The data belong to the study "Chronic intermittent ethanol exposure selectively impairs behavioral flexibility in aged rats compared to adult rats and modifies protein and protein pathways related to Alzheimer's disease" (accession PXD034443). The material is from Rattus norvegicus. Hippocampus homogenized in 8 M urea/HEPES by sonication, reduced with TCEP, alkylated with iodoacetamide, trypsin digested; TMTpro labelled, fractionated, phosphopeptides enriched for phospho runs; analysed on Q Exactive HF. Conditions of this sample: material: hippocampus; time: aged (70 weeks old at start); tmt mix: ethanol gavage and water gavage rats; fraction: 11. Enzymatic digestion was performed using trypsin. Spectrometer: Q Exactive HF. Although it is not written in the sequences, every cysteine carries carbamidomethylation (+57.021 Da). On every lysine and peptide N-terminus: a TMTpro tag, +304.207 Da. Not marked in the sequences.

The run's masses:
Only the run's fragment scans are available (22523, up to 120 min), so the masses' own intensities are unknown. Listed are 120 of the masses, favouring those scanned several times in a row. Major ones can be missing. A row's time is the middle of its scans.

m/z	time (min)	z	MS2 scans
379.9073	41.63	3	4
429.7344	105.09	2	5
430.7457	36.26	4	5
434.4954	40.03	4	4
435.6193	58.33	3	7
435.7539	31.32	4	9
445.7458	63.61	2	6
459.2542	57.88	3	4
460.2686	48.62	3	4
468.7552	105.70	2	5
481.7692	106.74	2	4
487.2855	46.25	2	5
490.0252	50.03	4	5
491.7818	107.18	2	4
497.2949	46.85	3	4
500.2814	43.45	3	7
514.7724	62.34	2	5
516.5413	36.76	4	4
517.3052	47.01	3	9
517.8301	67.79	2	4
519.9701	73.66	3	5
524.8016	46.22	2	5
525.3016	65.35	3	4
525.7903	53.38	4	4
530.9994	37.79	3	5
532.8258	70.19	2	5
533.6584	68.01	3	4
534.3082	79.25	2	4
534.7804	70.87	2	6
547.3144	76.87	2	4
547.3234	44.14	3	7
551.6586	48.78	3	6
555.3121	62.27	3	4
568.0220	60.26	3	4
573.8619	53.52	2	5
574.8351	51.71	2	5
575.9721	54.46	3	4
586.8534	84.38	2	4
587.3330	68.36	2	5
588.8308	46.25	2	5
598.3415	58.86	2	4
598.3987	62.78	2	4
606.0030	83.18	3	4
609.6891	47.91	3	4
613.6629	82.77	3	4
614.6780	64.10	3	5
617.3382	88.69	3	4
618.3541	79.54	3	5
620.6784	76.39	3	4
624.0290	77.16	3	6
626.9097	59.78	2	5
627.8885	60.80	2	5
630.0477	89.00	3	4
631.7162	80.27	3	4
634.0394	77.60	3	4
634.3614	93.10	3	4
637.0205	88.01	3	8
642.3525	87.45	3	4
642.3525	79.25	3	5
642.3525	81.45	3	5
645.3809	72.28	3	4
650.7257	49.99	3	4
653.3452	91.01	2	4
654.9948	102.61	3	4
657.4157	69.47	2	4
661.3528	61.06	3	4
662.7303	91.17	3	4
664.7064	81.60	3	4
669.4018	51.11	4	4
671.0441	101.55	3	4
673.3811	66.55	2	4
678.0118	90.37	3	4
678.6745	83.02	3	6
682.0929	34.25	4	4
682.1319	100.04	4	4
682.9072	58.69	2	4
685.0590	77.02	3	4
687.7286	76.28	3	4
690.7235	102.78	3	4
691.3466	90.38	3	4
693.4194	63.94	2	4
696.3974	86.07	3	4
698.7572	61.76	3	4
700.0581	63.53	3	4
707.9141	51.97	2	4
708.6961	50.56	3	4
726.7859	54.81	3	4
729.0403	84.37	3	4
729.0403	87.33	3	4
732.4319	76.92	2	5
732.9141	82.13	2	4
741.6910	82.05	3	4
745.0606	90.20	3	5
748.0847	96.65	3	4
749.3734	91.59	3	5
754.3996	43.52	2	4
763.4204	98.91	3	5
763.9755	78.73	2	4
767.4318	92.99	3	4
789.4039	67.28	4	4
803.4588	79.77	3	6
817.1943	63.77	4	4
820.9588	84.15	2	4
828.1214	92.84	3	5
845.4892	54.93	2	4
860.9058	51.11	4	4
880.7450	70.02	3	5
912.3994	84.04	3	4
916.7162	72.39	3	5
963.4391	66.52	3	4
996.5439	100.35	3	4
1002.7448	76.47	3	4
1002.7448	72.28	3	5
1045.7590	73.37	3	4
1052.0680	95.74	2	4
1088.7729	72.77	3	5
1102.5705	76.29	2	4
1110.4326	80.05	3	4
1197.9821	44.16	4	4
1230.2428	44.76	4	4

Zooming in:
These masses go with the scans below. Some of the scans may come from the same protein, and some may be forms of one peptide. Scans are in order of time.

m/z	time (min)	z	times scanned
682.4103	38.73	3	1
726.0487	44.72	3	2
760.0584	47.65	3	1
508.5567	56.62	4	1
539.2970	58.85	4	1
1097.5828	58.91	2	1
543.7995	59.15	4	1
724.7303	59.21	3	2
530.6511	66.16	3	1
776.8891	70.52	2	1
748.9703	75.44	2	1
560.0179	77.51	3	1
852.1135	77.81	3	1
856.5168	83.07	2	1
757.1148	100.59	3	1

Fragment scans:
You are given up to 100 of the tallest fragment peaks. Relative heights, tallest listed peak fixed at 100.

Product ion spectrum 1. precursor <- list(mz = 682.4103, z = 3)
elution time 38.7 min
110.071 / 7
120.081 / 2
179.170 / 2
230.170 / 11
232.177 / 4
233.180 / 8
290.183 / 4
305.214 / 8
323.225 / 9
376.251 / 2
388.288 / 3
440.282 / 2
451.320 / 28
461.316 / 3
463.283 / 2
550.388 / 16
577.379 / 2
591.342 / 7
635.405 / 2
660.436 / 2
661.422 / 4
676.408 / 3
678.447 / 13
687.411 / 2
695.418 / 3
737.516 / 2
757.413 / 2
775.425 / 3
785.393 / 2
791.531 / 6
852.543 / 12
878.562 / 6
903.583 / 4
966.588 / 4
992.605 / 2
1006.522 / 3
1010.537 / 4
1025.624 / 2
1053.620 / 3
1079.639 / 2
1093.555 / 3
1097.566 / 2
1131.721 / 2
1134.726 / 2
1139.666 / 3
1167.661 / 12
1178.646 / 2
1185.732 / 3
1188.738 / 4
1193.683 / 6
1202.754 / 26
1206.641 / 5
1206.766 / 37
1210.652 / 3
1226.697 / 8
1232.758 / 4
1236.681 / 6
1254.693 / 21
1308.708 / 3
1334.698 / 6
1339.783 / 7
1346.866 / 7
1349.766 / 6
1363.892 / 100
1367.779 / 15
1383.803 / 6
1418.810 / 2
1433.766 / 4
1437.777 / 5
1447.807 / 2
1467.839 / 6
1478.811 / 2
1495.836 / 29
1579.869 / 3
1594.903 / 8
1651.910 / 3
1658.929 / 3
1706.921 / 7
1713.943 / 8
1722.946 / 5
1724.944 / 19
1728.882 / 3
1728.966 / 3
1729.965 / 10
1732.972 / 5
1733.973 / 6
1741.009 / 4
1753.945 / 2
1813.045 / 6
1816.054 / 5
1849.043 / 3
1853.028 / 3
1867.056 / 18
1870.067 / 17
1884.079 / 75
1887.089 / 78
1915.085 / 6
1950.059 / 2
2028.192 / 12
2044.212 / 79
Match: KDNSNSLQVK
Estimated confidence: 99%
Fragment assignments:
mz,ion
451.32,y1
550.39,y2
678.45,y3
791.53,y4
878.56,y5
992.61,y6
1079.64,y7
1193.68,y8
1308.71,y9
737.52,b1
852.54,b2
966.59,b3
1053.62,b4
1167.66,b5
1254.69,b6
1367.78,b7
1495.84,b8
1594.90,b9
660.44,y3-H2O
661.42,y3-NH3
1236.68,b6-H2O
1349.77,b7-H2O
1478.81,b8-NH3
1025.62,a4
1139.67,a5
1226.70,a6
1339.78,a7
1467.84,a8
676.41,prec-H2O+++
305.21,cleaved tag

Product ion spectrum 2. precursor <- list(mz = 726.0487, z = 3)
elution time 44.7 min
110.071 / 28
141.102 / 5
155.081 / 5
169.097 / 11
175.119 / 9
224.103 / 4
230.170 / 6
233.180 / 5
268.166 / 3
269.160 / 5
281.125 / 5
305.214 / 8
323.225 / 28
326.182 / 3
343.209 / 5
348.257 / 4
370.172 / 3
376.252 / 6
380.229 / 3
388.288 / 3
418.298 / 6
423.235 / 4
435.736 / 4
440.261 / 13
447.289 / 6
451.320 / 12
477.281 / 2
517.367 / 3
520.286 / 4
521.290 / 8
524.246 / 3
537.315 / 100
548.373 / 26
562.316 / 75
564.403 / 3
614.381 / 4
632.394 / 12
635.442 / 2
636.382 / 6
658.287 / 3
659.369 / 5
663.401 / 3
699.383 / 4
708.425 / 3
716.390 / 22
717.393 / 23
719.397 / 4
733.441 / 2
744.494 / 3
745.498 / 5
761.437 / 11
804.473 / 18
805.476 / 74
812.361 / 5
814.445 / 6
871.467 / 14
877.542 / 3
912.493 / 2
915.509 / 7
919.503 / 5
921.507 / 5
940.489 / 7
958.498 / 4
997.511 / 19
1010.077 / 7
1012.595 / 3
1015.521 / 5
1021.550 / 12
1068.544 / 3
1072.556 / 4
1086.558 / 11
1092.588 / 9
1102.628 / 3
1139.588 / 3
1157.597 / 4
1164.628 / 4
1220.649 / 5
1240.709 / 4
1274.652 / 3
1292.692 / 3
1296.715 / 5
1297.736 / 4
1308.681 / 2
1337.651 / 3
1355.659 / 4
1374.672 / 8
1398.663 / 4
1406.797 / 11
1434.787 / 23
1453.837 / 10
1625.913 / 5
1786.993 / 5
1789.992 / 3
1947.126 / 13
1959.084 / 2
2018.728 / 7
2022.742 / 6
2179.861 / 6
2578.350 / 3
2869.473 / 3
Match: AADPGPGSGAATDPAVPPPAR
Estimated confidence: 99%
Fragment assignments:
mz,ion
175.12,y1
343.21,y3
440.26,y4
537.32,y5
269.16,y5++
636.38,y6
804.47,y8
919.50,y9
376.25,b1
447.29,b2
562.32,b3
659.37,b4
716.39,b5
326.18,y3-NH3
423.24,y4-NH3
520.29,y5-NH3
348.26,a1
268.17,internal PAV
370.17,internal PGSGA
305.21,cleaved tag

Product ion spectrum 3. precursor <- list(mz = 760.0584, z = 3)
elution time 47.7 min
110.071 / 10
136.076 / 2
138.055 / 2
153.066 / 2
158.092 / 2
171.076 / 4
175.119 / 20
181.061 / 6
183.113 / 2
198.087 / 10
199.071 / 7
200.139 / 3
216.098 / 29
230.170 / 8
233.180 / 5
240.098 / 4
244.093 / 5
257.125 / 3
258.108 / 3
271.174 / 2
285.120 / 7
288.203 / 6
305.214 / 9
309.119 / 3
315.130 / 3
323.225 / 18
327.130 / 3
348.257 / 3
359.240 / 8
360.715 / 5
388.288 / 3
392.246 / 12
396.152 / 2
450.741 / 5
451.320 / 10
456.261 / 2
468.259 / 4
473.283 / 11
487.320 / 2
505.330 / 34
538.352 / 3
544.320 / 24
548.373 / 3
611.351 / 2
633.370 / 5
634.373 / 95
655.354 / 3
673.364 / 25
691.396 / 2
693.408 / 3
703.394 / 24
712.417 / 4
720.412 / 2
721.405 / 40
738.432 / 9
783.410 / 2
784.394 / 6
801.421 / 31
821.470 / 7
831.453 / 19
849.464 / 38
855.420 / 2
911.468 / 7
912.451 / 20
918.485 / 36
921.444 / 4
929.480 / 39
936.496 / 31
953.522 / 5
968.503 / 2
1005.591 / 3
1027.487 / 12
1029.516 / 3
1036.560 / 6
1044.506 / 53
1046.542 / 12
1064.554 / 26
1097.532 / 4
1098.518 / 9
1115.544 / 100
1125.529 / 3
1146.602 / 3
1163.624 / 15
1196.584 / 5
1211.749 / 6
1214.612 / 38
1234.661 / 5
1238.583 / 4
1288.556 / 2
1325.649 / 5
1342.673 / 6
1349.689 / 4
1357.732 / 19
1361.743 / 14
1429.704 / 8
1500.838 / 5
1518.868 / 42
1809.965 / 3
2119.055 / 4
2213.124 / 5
Match: SLESQSQVADQQEANALR
Estimated confidence: 99%
Fragment assignments:
mz,ion
175.12,y1
288.20,y2
359.24,y3
473.28,y4
544.32,y5
673.36,y6
801.42,y7
929.48,y8
1044.51,y9
1115.54,y10
1214.61,y11
1342.67,y12
1429.70,y13
392.25,b1
505.33,b2
634.37,b3
721.41,b4
849.46,b5
936.50,b6
1064.55,b7
1163.62,b8
1234.66,b9
1349.69,b10
158.09,y1-NH3
271.17,y2-NH3
456.26,y4-NH3
655.35,y6-H2O
783.41,y7-H2O
784.39,y7-NH3
911.47,y8-H2O
912.45,y8-NH3
1027.49,y9-NH3
1097.53,y10-H2O
1098.52,y10-NH3
1325.65,y12-NH3
487.32,b2-H2O
703.39,b4-H2O
831.45,b5-H2O
918.49,b6-H2O
1046.54,b7-H2O
1146.60,b8-NH3
693.41,a4
821.47,a5
1036.56,a7
198.09,internal SQ-H2O
216.10,internal SQ
240.10,internal QE-H2O
244.09,internal DQ
257.13,internal QQ
258.11,internal QE
315.13,internal ADQ
305.21,cleaved tag

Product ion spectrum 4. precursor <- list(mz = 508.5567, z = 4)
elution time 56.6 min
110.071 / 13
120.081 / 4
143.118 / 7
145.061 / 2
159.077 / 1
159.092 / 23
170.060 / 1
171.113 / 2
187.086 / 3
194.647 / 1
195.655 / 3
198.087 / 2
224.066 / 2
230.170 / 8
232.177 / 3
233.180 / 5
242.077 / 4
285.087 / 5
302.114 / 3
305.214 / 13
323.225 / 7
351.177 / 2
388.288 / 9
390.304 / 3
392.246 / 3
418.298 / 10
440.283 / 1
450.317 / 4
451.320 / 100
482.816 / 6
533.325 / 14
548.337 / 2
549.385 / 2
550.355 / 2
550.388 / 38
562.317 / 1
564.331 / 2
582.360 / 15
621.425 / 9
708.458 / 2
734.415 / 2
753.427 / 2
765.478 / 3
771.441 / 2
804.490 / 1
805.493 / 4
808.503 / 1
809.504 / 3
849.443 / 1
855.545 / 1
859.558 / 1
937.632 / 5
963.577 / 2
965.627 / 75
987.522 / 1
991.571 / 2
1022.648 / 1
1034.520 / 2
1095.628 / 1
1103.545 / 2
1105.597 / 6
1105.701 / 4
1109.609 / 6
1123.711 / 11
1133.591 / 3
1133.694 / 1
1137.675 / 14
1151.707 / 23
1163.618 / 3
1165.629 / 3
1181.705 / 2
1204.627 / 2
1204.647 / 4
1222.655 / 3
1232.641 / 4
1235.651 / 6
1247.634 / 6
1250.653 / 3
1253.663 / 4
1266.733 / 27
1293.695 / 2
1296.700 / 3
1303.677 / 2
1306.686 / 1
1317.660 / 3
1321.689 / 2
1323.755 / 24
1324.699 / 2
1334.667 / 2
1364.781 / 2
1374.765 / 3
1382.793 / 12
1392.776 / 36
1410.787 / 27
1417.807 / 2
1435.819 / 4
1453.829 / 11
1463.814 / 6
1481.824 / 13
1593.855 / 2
Match: IDKWDGSAVK
Estimated confidence: 99%
Fragment assignments:
mz,ion
451.32,y1
550.39,y2
621.43,y3
708.46,y4
765.48,y5
418.30,b1
533.33,b2
965.63,b3
1151.71,b4
1266.73,b5
1323.76,b6
1410.79,b7
1481.82,b8
1133.69,b4-H2O
1392.78,b7-H2O
1463.81,b8-H2O
390.30,a1
937.63,a3
1123.71,a4
1382.79,a7
1453.83,a8
143.12,internal AV-CO
145.06,internal GS
159.08,internal SA
171.11,internal AV
302.11,internal WD
548.34,internal DK
734.42,internal DKW
849.44,internal DKWD
159.09,imm W
305.21,cleaved tag

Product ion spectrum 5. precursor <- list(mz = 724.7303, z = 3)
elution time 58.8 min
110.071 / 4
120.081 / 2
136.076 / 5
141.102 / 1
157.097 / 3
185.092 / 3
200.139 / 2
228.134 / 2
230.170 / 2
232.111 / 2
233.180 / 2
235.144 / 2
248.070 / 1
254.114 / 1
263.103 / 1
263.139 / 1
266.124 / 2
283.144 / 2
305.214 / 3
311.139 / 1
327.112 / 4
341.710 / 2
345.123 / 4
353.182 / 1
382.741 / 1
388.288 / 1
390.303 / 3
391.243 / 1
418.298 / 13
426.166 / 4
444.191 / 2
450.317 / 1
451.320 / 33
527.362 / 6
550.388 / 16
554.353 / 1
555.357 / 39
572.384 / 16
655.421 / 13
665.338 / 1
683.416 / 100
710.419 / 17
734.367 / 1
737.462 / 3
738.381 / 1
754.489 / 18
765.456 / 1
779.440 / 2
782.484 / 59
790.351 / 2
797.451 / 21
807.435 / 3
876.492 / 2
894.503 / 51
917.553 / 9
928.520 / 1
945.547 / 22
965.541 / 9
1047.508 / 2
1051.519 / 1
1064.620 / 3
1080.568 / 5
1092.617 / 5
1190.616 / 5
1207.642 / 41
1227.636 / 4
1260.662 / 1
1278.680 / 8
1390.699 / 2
Match: LHQVYFDAPSCVK
Estimated confidence: 99%
Fragment assignments:
mz,ion
451.32,y1
550.39,y2
710.42,y3
797.45,y4
894.50,y5
965.54,y6
1080.57,y7
1227.64,y8
1390.70,y9
418.30,b1
555.36,b2
683.42,b3
782.48,b4
945.55,b5
1092.62,b6
1207.64,b7
1278.68,b8
779.44,y4-H2O
876.49,y5-H2O
765.46,b4-NH3
382.74,b4-H2O++
928.52,b5-NH3
1190.62,b7-NH3
1260.66,b8-H2O
390.30,a1
527.36,a2
655.42,a3
754.49,a4
917.55,a5
1064.62,a6
157.10,internal PS-CO
185.09,internal PS
200.14,internal QV-CO
228.13,internal QV
235.14,internal VY-CO
248.07,internal SC
263.10,internal FD
263.14,internal VY
266.12,internal HQ
283.14,internal YF-CO
311.14,internal YF
327.11,internal PSC-H2O
345.12,internal PSC
426.17,internal YFD
444.19,internal PSCV
110.07,imm H
120.08,imm F
136.08,imm Y
305.21,cleaved tag

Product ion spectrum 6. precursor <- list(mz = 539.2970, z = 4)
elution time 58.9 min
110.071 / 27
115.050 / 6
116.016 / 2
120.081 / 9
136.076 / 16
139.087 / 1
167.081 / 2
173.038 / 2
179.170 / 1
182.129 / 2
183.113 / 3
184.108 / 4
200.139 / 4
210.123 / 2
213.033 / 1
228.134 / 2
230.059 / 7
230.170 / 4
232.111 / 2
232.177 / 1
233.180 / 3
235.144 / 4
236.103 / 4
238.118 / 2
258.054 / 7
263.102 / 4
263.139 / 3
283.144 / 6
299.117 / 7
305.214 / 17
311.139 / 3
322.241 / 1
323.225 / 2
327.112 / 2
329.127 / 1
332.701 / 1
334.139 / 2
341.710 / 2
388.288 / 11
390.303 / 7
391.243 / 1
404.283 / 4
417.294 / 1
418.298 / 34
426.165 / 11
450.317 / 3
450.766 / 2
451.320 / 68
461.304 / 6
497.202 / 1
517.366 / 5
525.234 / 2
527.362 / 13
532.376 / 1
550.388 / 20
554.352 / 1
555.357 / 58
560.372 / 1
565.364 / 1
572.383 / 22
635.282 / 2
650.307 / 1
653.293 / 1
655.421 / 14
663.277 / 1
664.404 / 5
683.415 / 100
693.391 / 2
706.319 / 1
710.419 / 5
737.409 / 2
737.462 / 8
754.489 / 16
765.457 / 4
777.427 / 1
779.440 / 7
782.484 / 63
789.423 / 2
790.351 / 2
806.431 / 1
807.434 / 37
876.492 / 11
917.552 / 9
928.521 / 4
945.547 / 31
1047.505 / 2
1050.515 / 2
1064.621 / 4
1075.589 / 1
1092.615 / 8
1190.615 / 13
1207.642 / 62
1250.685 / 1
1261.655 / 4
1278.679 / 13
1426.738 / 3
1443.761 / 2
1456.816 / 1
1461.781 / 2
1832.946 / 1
Against scan 5, this peptide measures about 18.01 Da lighter. The peaks in common include scan 5's b4, b5, b6, b7, b8, y1, y2 and y3. Shifted by that mass: scan 5's y4 to 779.44, y5 to 876.49.
Match: LHQVYFDAPS(-h2o)CVK
Estimated confidence: 90%
Fragment assignments:
mz,ion
451.32,y1
550.39,y2
710.42,y3
779.44,y4
876.49,y5
418.30,b1
555.36,b2
683.42,b3
782.48,b4
945.55,b5
1092.62,b6
1207.64,b7
1278.68,b8
532.38,y2-H2O
693.39,y3-NH3
765.46,b4-NH3
928.52,b5-NH3
1075.59,b6-NH3
1190.62,b7-NH3
1261.66,b8-NH3
1426.74,b10-H2O
390.30,a1
527.36,a2
655.42,a3
754.49,a4
917.55,a5
1064.62,a6
1250.69,a8
139.09,internal PS(-h2o)-CO
167.08,internal PS(-h2o)
200.14,internal QV-CO
228.13,internal QV
230.06,internal S(-h2o)C
235.14,internal VY-CO
238.12,internal APS(-h2o)
263.10,internal FD
263.14,internal VY
283.14,internal YF-CO
311.14,internal YF
327.11,internal PS(-h2o)C
329.13,internal S(-h2o)CV
334.14,internal FDA
426.17,internal YFD
497.20,internal YFDA
525.23,internal VYFD
110.07,imm H
120.08,imm F
136.08,imm Y
305.21,cleaved tag

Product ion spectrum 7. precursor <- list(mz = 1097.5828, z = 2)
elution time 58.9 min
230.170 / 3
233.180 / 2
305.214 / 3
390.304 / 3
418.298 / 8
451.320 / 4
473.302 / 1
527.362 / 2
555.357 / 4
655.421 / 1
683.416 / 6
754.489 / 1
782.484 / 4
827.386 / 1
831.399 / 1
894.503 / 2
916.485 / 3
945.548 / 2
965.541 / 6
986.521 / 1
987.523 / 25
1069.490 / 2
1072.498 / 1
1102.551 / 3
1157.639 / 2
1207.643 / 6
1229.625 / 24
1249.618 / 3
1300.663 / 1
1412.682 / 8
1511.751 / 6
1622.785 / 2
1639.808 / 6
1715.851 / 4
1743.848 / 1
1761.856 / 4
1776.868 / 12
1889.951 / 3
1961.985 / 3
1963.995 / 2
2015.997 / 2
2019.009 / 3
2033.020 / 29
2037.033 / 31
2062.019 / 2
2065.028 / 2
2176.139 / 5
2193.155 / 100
Against scan 5, this peptide measures about 21.98 Da heavier. Recurring here: scan 5's b1, b2, b3, b4, b5, y1, y5 and y6. Shifted by that mass: scan 5's b7 to 1229.63, b8 to 1300.66, y7 to 1102.55, y8 to 1249.62, y9 to 1412.68.
Match: LHQVYFDAPSCVK with a sodium ion in place of a proton (+21.982 Da) (unlocalised)
Estimated confidence: 90%
Fragment assignments:
mz,ion
451.32,y1
894.50,y5
965.54,y6
1102.55,y7
1249.62,y8
1412.68,y9
1511.75,y10
1639.81,y11
1776.87,y12
418.30,b1
555.36,b2
683.42,b3
782.48,b4
945.55,b5
1229.63,b7
1300.66,b8
1743.85,b12
1622.79,y11-NH3
390.30,a1
527.36,a2
655.42,a3
754.49,a4
1715.85,a12
305.21,cleaved tag

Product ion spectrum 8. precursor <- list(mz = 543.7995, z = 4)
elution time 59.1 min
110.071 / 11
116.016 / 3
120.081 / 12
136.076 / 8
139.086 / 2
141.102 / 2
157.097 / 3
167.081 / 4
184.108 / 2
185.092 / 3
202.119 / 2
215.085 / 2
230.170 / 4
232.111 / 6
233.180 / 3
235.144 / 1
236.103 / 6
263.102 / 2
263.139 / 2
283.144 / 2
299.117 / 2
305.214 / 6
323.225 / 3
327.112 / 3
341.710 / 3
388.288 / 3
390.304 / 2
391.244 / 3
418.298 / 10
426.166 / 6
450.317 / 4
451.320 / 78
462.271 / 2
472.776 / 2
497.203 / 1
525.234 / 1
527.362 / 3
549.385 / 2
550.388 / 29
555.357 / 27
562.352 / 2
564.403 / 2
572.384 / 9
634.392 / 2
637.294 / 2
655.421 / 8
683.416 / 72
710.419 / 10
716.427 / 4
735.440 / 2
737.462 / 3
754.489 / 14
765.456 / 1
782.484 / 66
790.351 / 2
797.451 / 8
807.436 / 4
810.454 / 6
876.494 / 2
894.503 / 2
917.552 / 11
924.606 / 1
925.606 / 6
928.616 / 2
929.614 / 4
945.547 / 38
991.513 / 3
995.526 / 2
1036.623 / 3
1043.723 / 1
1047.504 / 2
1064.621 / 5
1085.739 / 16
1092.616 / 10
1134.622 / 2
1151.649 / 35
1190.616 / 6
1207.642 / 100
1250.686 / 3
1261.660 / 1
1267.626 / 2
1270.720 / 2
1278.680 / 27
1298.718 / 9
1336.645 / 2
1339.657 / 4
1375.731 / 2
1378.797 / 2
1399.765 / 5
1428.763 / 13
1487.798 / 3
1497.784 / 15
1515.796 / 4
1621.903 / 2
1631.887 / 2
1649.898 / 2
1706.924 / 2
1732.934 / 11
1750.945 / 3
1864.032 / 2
Same neutral mass as scan 5, at another charge and at about the same time. The peaks in common include scan 5's b6, b7, b8, y1, y2, y3, y4 and y5.
Match: LHQVYFDAPSCVK
Estimated confidence: 99%
Fragment assignments:
mz,ion
451.32,y1
550.39,y2
710.42,y3
797.45,y4
894.50,y5
418.30,b1
555.36,b2
683.42,b3
782.48,b4
945.55,b5
1092.62,b6
1207.64,b7
1278.68,b8
1375.73,b9
876.49,y5-H2O
765.46,b4-NH3
1190.62,b7-NH3
1261.66,b8-NH3
390.30,a1
527.36,a2
655.42,a3
754.49,a4
917.55,a5
1064.62,a6
1250.69,a8
157.10,internal PS-CO
167.08,internal PS-H2O
185.09,internal PS
235.14,internal VY-CO
263.10,internal FD
263.14,internal VY
426.17,internal YFD
497.20,internal YFDA
525.23,internal VYFD
110.07,imm H
120.08,imm F
136.08,imm Y
305.21,cleaved tag

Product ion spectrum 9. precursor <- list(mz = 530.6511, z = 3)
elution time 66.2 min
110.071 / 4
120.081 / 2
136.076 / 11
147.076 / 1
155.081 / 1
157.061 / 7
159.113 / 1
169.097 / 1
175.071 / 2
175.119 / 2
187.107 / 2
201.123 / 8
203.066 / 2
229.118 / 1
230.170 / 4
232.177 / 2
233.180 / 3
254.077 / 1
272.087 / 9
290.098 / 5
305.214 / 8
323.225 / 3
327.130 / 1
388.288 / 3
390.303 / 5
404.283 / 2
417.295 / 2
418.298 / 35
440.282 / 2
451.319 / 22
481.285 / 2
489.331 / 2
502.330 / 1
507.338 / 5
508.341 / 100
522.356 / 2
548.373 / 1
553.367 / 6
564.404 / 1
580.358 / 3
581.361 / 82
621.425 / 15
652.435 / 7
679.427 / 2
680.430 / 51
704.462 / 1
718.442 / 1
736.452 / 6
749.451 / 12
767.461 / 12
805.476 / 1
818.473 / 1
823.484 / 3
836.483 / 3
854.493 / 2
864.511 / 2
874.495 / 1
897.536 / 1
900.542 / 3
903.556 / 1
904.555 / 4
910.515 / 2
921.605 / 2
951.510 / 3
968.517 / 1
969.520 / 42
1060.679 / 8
Match: LYVSSDLGK
Estimated confidence: 99%
Fragment assignments:
mz,ion
451.32,y1
508.34,y2
621.43,y3
736.45,y4
823.48,y5
910.52,y6
418.30,b1
581.36,b2
680.43,b3
767.46,b4
854.49,b5
969.52,b6
718.44,y4-H2O
805.48,y5-H2O
749.45,b4-H2O
836.48,b5-H2O
951.51,b6-H2O
390.30,a1
553.37,a2
652.44,a3
147.08,internal SS-CO
157.06,internal SS-H2O
159.11,internal VS-CO
169.10,internal VS-H2O
175.07,internal SS
187.11,internal VS
201.12,internal DL-CO
203.07,internal SD
229.12,internal DL
272.09,internal SSD-H2O
290.10,internal SSD
136.08,imm Y
305.21,cleaved tag

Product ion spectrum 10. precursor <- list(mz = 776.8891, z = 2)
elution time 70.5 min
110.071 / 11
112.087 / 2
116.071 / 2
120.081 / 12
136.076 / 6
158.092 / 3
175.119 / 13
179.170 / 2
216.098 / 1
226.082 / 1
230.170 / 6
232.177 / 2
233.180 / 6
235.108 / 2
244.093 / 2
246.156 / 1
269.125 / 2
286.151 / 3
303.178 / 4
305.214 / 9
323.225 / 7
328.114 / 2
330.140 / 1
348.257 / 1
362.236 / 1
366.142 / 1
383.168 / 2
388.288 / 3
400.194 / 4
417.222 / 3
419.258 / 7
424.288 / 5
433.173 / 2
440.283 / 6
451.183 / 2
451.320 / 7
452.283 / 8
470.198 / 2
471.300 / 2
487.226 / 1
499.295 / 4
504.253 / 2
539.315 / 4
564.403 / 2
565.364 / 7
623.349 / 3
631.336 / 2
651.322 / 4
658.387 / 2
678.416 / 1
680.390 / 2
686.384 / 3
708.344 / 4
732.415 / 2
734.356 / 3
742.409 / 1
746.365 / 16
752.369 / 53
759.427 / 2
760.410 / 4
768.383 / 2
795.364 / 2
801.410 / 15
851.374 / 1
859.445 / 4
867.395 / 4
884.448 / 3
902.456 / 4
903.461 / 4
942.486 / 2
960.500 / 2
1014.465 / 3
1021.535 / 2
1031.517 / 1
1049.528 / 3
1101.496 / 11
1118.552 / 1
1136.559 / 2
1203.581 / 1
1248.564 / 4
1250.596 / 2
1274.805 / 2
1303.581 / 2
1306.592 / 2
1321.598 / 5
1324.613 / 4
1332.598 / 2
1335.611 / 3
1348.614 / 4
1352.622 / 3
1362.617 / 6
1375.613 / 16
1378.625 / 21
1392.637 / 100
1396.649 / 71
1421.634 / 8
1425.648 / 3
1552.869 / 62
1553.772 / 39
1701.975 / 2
Match: FSFDTFSNQR
Estimated confidence: 99%
Fragment assignments:
mz,ion
175.12,y1
303.18,y2
417.22,y3
504.25,y4
651.32,y5
752.37,y6
867.40,y7
1014.47,y8
1101.50,y9
452.28,b1
539.32,b2
686.38,b3
801.41,b4
902.46,b5
1049.53,b6
1136.56,b7
1250.60,b8
158.09,y1-NH3
286.15,y2-NH3
400.19,y3-NH3
487.23,y4-NH3
734.36,y6-H2O
884.45,b5-H2O
1031.52,b6-H2O
1118.55,b7-H2O
424.29,a1
658.39,a3
1021.54,a6
768.38,prec-NH3++
330.14,internal SNQ
451.18,internal SFDT
112.09,imm R-NH3
120.08,imm F
305.21,cleaved tag

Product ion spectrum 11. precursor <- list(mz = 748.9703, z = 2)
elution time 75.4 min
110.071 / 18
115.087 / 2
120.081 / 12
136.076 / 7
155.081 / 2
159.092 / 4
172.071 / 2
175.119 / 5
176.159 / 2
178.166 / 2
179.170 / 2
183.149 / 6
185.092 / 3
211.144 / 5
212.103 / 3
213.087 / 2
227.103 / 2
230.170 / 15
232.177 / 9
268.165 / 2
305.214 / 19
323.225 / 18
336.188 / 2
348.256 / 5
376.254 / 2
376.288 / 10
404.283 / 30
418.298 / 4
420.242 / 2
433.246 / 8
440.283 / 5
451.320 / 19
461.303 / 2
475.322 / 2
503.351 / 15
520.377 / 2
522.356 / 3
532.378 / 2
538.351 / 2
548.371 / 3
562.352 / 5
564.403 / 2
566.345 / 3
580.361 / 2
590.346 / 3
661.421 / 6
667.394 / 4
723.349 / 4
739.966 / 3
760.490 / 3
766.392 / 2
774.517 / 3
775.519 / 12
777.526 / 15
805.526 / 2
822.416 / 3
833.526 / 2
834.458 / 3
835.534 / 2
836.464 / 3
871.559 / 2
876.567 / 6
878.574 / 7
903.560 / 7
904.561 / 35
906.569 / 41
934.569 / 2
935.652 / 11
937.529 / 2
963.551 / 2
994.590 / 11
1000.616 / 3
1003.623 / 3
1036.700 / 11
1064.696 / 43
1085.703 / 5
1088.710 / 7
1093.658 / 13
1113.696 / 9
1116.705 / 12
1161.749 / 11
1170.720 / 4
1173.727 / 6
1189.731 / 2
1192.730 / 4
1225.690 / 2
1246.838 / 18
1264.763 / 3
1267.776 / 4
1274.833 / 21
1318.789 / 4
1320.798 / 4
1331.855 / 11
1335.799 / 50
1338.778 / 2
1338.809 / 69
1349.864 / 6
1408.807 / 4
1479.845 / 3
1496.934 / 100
Match: VVKEPLGF
Estimated confidence: 99%
Fragment assignments:
mz,ion
336.19,y3
433.25,y4
994.59,y6
1093.66,y7
404.28,b1
503.35,b2
935.65,b3
1064.70,b4
1161.75,b5
1274.83,b6
1331.86,b7
376.29,a1
1036.70,a4
1246.84,a6
739.97,prec-H2O++
1496.93,prec
268.17,internal PLG
661.42,internal VKE
120.08,imm F
305.21,cleaved tag

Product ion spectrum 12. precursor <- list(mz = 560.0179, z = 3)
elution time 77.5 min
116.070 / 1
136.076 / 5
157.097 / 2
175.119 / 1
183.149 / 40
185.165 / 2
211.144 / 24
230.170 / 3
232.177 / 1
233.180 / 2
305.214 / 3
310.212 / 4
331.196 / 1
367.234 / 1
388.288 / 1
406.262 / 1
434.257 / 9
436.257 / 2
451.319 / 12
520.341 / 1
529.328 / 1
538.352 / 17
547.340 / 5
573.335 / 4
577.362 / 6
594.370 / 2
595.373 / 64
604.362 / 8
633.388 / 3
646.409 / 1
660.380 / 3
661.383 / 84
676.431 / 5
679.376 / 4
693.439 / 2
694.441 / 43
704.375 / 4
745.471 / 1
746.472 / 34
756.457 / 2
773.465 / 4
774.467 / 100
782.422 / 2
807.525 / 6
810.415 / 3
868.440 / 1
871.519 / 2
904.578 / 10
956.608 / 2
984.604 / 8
Match: ELGGIPIVGSK
Estimated confidence: 99%
Fragment assignments:
mz,ion
451.32,y1
538.35,y2
595.37,y3
694.44,y4
807.53,y5
904.58,y6
434.26,b1
547.34,b2
604.36,b3
661.38,b4
774.47,b5
871.52,b6
984.60,b7
520.34,y2-H2O
577.36,y3-H2O
676.43,y4-H2O
529.33,b2-H2O
756.46,b5-H2O
406.26,a1
633.39,a4
746.47,a5
956.61,a7
157.10,internal VG
183.15,internal IP-CO
211.14,internal IP
310.21,internal PIV
367.23,internal PIVG
305.21,cleaved tag
Another precursor seems to contribute: MVSGMYMGELVR (3+, m/z 559.62): y1 175.12, y5 573.34, b4 679.38, y6 704.38, b5 810.42

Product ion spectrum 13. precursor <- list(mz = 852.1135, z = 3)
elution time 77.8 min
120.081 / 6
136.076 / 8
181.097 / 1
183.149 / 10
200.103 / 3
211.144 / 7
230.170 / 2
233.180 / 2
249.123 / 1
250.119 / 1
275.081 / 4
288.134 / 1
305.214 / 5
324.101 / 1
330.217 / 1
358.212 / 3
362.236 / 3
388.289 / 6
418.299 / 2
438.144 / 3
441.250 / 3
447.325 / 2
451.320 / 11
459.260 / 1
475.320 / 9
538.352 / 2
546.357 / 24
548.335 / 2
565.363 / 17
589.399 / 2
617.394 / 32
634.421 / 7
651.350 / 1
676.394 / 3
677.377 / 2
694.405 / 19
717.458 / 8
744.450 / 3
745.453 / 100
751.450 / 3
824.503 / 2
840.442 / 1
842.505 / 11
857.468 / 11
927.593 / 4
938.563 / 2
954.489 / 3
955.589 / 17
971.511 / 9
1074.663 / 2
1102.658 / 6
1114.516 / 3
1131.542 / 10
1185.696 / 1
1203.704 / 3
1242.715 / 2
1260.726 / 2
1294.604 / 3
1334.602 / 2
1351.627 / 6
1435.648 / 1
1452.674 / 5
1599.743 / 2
Match: GIAAQPLFTGYCNYENK
Estimated confidence: 99%
Fragment assignments:
mz,ion
451.32,y1
565.36,y2
694.41,y3
857.47,y4
971.51,y5
1131.54,y6
1294.60,y7
1351.63,y8
1452.67,y9
1599.74,y10
362.24,b1
475.32,b2
546.36,b3
617.39,b4
745.45,b5
842.51,b6
955.59,b7
1102.66,b8
1203.70,b9
1260.73,b10
548.34,y2-NH3
676.39,y3-H2O
677.38,y3-NH3
840.44,y4-NH3
954.49,y5-NH3
1114.52,y6-NH3
1334.60,y8-NH3
1435.65,y9-NH3
938.56,b7-NH3
1185.70,b9-H2O
1242.72,b10-H2O
447.33,a2
589.40,a4
717.46,a5
927.59,a7
1074.66,a8
183.15,internal PL-CO
200.10,internal AQ
211.14,internal PL
249.12,internal FT
275.08,internal CN
324.10,internal YC
358.21,internal PLF
438.14,internal YCN
459.26,internal PLFT
120.08,imm F
136.08,imm Y
305.21,cleaved tag

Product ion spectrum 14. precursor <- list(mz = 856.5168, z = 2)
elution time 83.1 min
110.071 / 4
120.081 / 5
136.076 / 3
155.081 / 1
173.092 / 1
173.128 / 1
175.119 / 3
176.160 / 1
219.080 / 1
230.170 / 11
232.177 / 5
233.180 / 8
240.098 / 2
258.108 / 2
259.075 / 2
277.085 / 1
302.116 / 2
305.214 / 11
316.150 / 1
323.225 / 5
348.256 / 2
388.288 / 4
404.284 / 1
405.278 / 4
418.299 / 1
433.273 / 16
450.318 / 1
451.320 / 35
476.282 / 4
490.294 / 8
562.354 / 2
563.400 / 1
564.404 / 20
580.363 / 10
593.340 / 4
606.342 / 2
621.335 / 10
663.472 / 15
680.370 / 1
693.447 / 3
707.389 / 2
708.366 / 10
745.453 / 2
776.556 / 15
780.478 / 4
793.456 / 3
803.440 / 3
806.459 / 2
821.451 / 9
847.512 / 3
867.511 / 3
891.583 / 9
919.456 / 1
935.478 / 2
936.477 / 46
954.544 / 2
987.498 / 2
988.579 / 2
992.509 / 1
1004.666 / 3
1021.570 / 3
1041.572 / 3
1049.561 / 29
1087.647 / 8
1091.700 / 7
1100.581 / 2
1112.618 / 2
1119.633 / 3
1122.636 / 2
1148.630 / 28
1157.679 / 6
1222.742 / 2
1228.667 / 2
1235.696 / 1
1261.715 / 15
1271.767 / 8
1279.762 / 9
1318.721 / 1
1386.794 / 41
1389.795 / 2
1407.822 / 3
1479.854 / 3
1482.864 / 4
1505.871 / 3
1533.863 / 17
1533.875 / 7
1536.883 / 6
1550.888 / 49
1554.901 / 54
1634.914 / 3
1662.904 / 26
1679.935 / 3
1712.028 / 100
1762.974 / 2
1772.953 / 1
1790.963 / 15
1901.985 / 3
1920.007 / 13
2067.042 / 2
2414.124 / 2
Match: QGMSLDIVLK
Estimated confidence: 99%
Fragment assignments:
mz,ion
451.32,y1
564.40,y2
663.47,y3
776.56,y4
891.58,y5
1004.67,y6
1091.70,y7
1222.74,y8
1279.76,y9
433.27,b1
490.29,b2
621.34,b3
708.37,b4
821.45,b5
936.48,b6
1049.56,b7
1148.63,b8
1261.72,b9
803.44,b5-H2O
919.46,b6-NH3
405.28,a1
593.34,a3
680.37,a4
793.46,a5
1021.57,a7
847.51,prec-H2O++
1712.03,prec
316.15,internal SLD
305.21,cleaved tag

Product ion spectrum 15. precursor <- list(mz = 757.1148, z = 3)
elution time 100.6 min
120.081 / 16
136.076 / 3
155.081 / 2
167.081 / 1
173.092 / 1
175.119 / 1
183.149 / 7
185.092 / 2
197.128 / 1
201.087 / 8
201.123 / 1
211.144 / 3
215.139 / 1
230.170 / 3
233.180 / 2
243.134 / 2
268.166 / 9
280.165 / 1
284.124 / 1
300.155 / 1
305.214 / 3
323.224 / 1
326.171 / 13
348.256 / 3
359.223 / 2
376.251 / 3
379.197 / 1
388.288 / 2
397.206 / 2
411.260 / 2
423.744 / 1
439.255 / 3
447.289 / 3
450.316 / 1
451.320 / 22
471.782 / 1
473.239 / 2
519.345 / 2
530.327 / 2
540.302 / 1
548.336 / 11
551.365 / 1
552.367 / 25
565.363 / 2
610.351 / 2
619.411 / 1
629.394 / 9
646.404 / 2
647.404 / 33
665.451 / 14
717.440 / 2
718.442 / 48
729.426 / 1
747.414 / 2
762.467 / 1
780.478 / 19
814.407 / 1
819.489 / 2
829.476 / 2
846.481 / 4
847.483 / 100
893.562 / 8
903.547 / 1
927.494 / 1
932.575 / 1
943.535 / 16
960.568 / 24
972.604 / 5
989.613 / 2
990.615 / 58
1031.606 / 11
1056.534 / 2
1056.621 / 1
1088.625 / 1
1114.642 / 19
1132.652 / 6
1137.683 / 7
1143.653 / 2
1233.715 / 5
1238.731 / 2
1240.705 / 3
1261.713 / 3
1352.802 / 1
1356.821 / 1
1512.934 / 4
Match: unidentified

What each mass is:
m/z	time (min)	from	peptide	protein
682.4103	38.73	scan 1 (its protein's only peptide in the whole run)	KDNSNSLQVK	Rasgrp2 (rests on one peptide)
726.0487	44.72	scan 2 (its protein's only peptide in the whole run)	AADPGPGSGAATDPAVPPPAR	Ppp1r12c (rests on one peptide)
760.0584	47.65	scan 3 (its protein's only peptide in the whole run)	SLESQSQVADQQEANALR	Parp10 (rests on one peptide)
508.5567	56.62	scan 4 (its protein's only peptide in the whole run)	IDKWDGSAVK	Spcs2 (rests on one peptide)
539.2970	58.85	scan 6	LHQVYFDAPS(-h2o)CVK	Syp
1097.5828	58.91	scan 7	LHQVYFDAPSCVK and a sodium ion in place of a proton (+21.982 Da), position not fixed by the fragments	Syp
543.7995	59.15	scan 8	LHQVYFDAPSCVK	Syp
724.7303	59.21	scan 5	LHQVYFDAPSCVK	Syp
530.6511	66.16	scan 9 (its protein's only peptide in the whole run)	LYVSSDLGK	Sorcs2 (rests on one peptide)
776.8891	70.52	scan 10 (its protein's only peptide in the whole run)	FSFDTFSNQR	Aldh3b1 (rests on one peptide)
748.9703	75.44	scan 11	VVKEPLGF	Syp
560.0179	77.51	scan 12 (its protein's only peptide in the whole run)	ELGGIPIVGSK	Armc10 (rests on one peptide)
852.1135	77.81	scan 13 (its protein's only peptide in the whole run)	GIAAQPLFTGYCNYENK	Hexb (rests on one peptide)
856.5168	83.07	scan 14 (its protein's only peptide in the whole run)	QGMSLDIVLK	Pick1 (rests on one peptide)
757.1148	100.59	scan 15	not assigned	-

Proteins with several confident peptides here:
- Scans 5, 6, 7, 8 and 11: 2 peptides of Synaptophysin (Syp, P07825). These scans cover residues 15-22 and 71-83 of its 307 residues.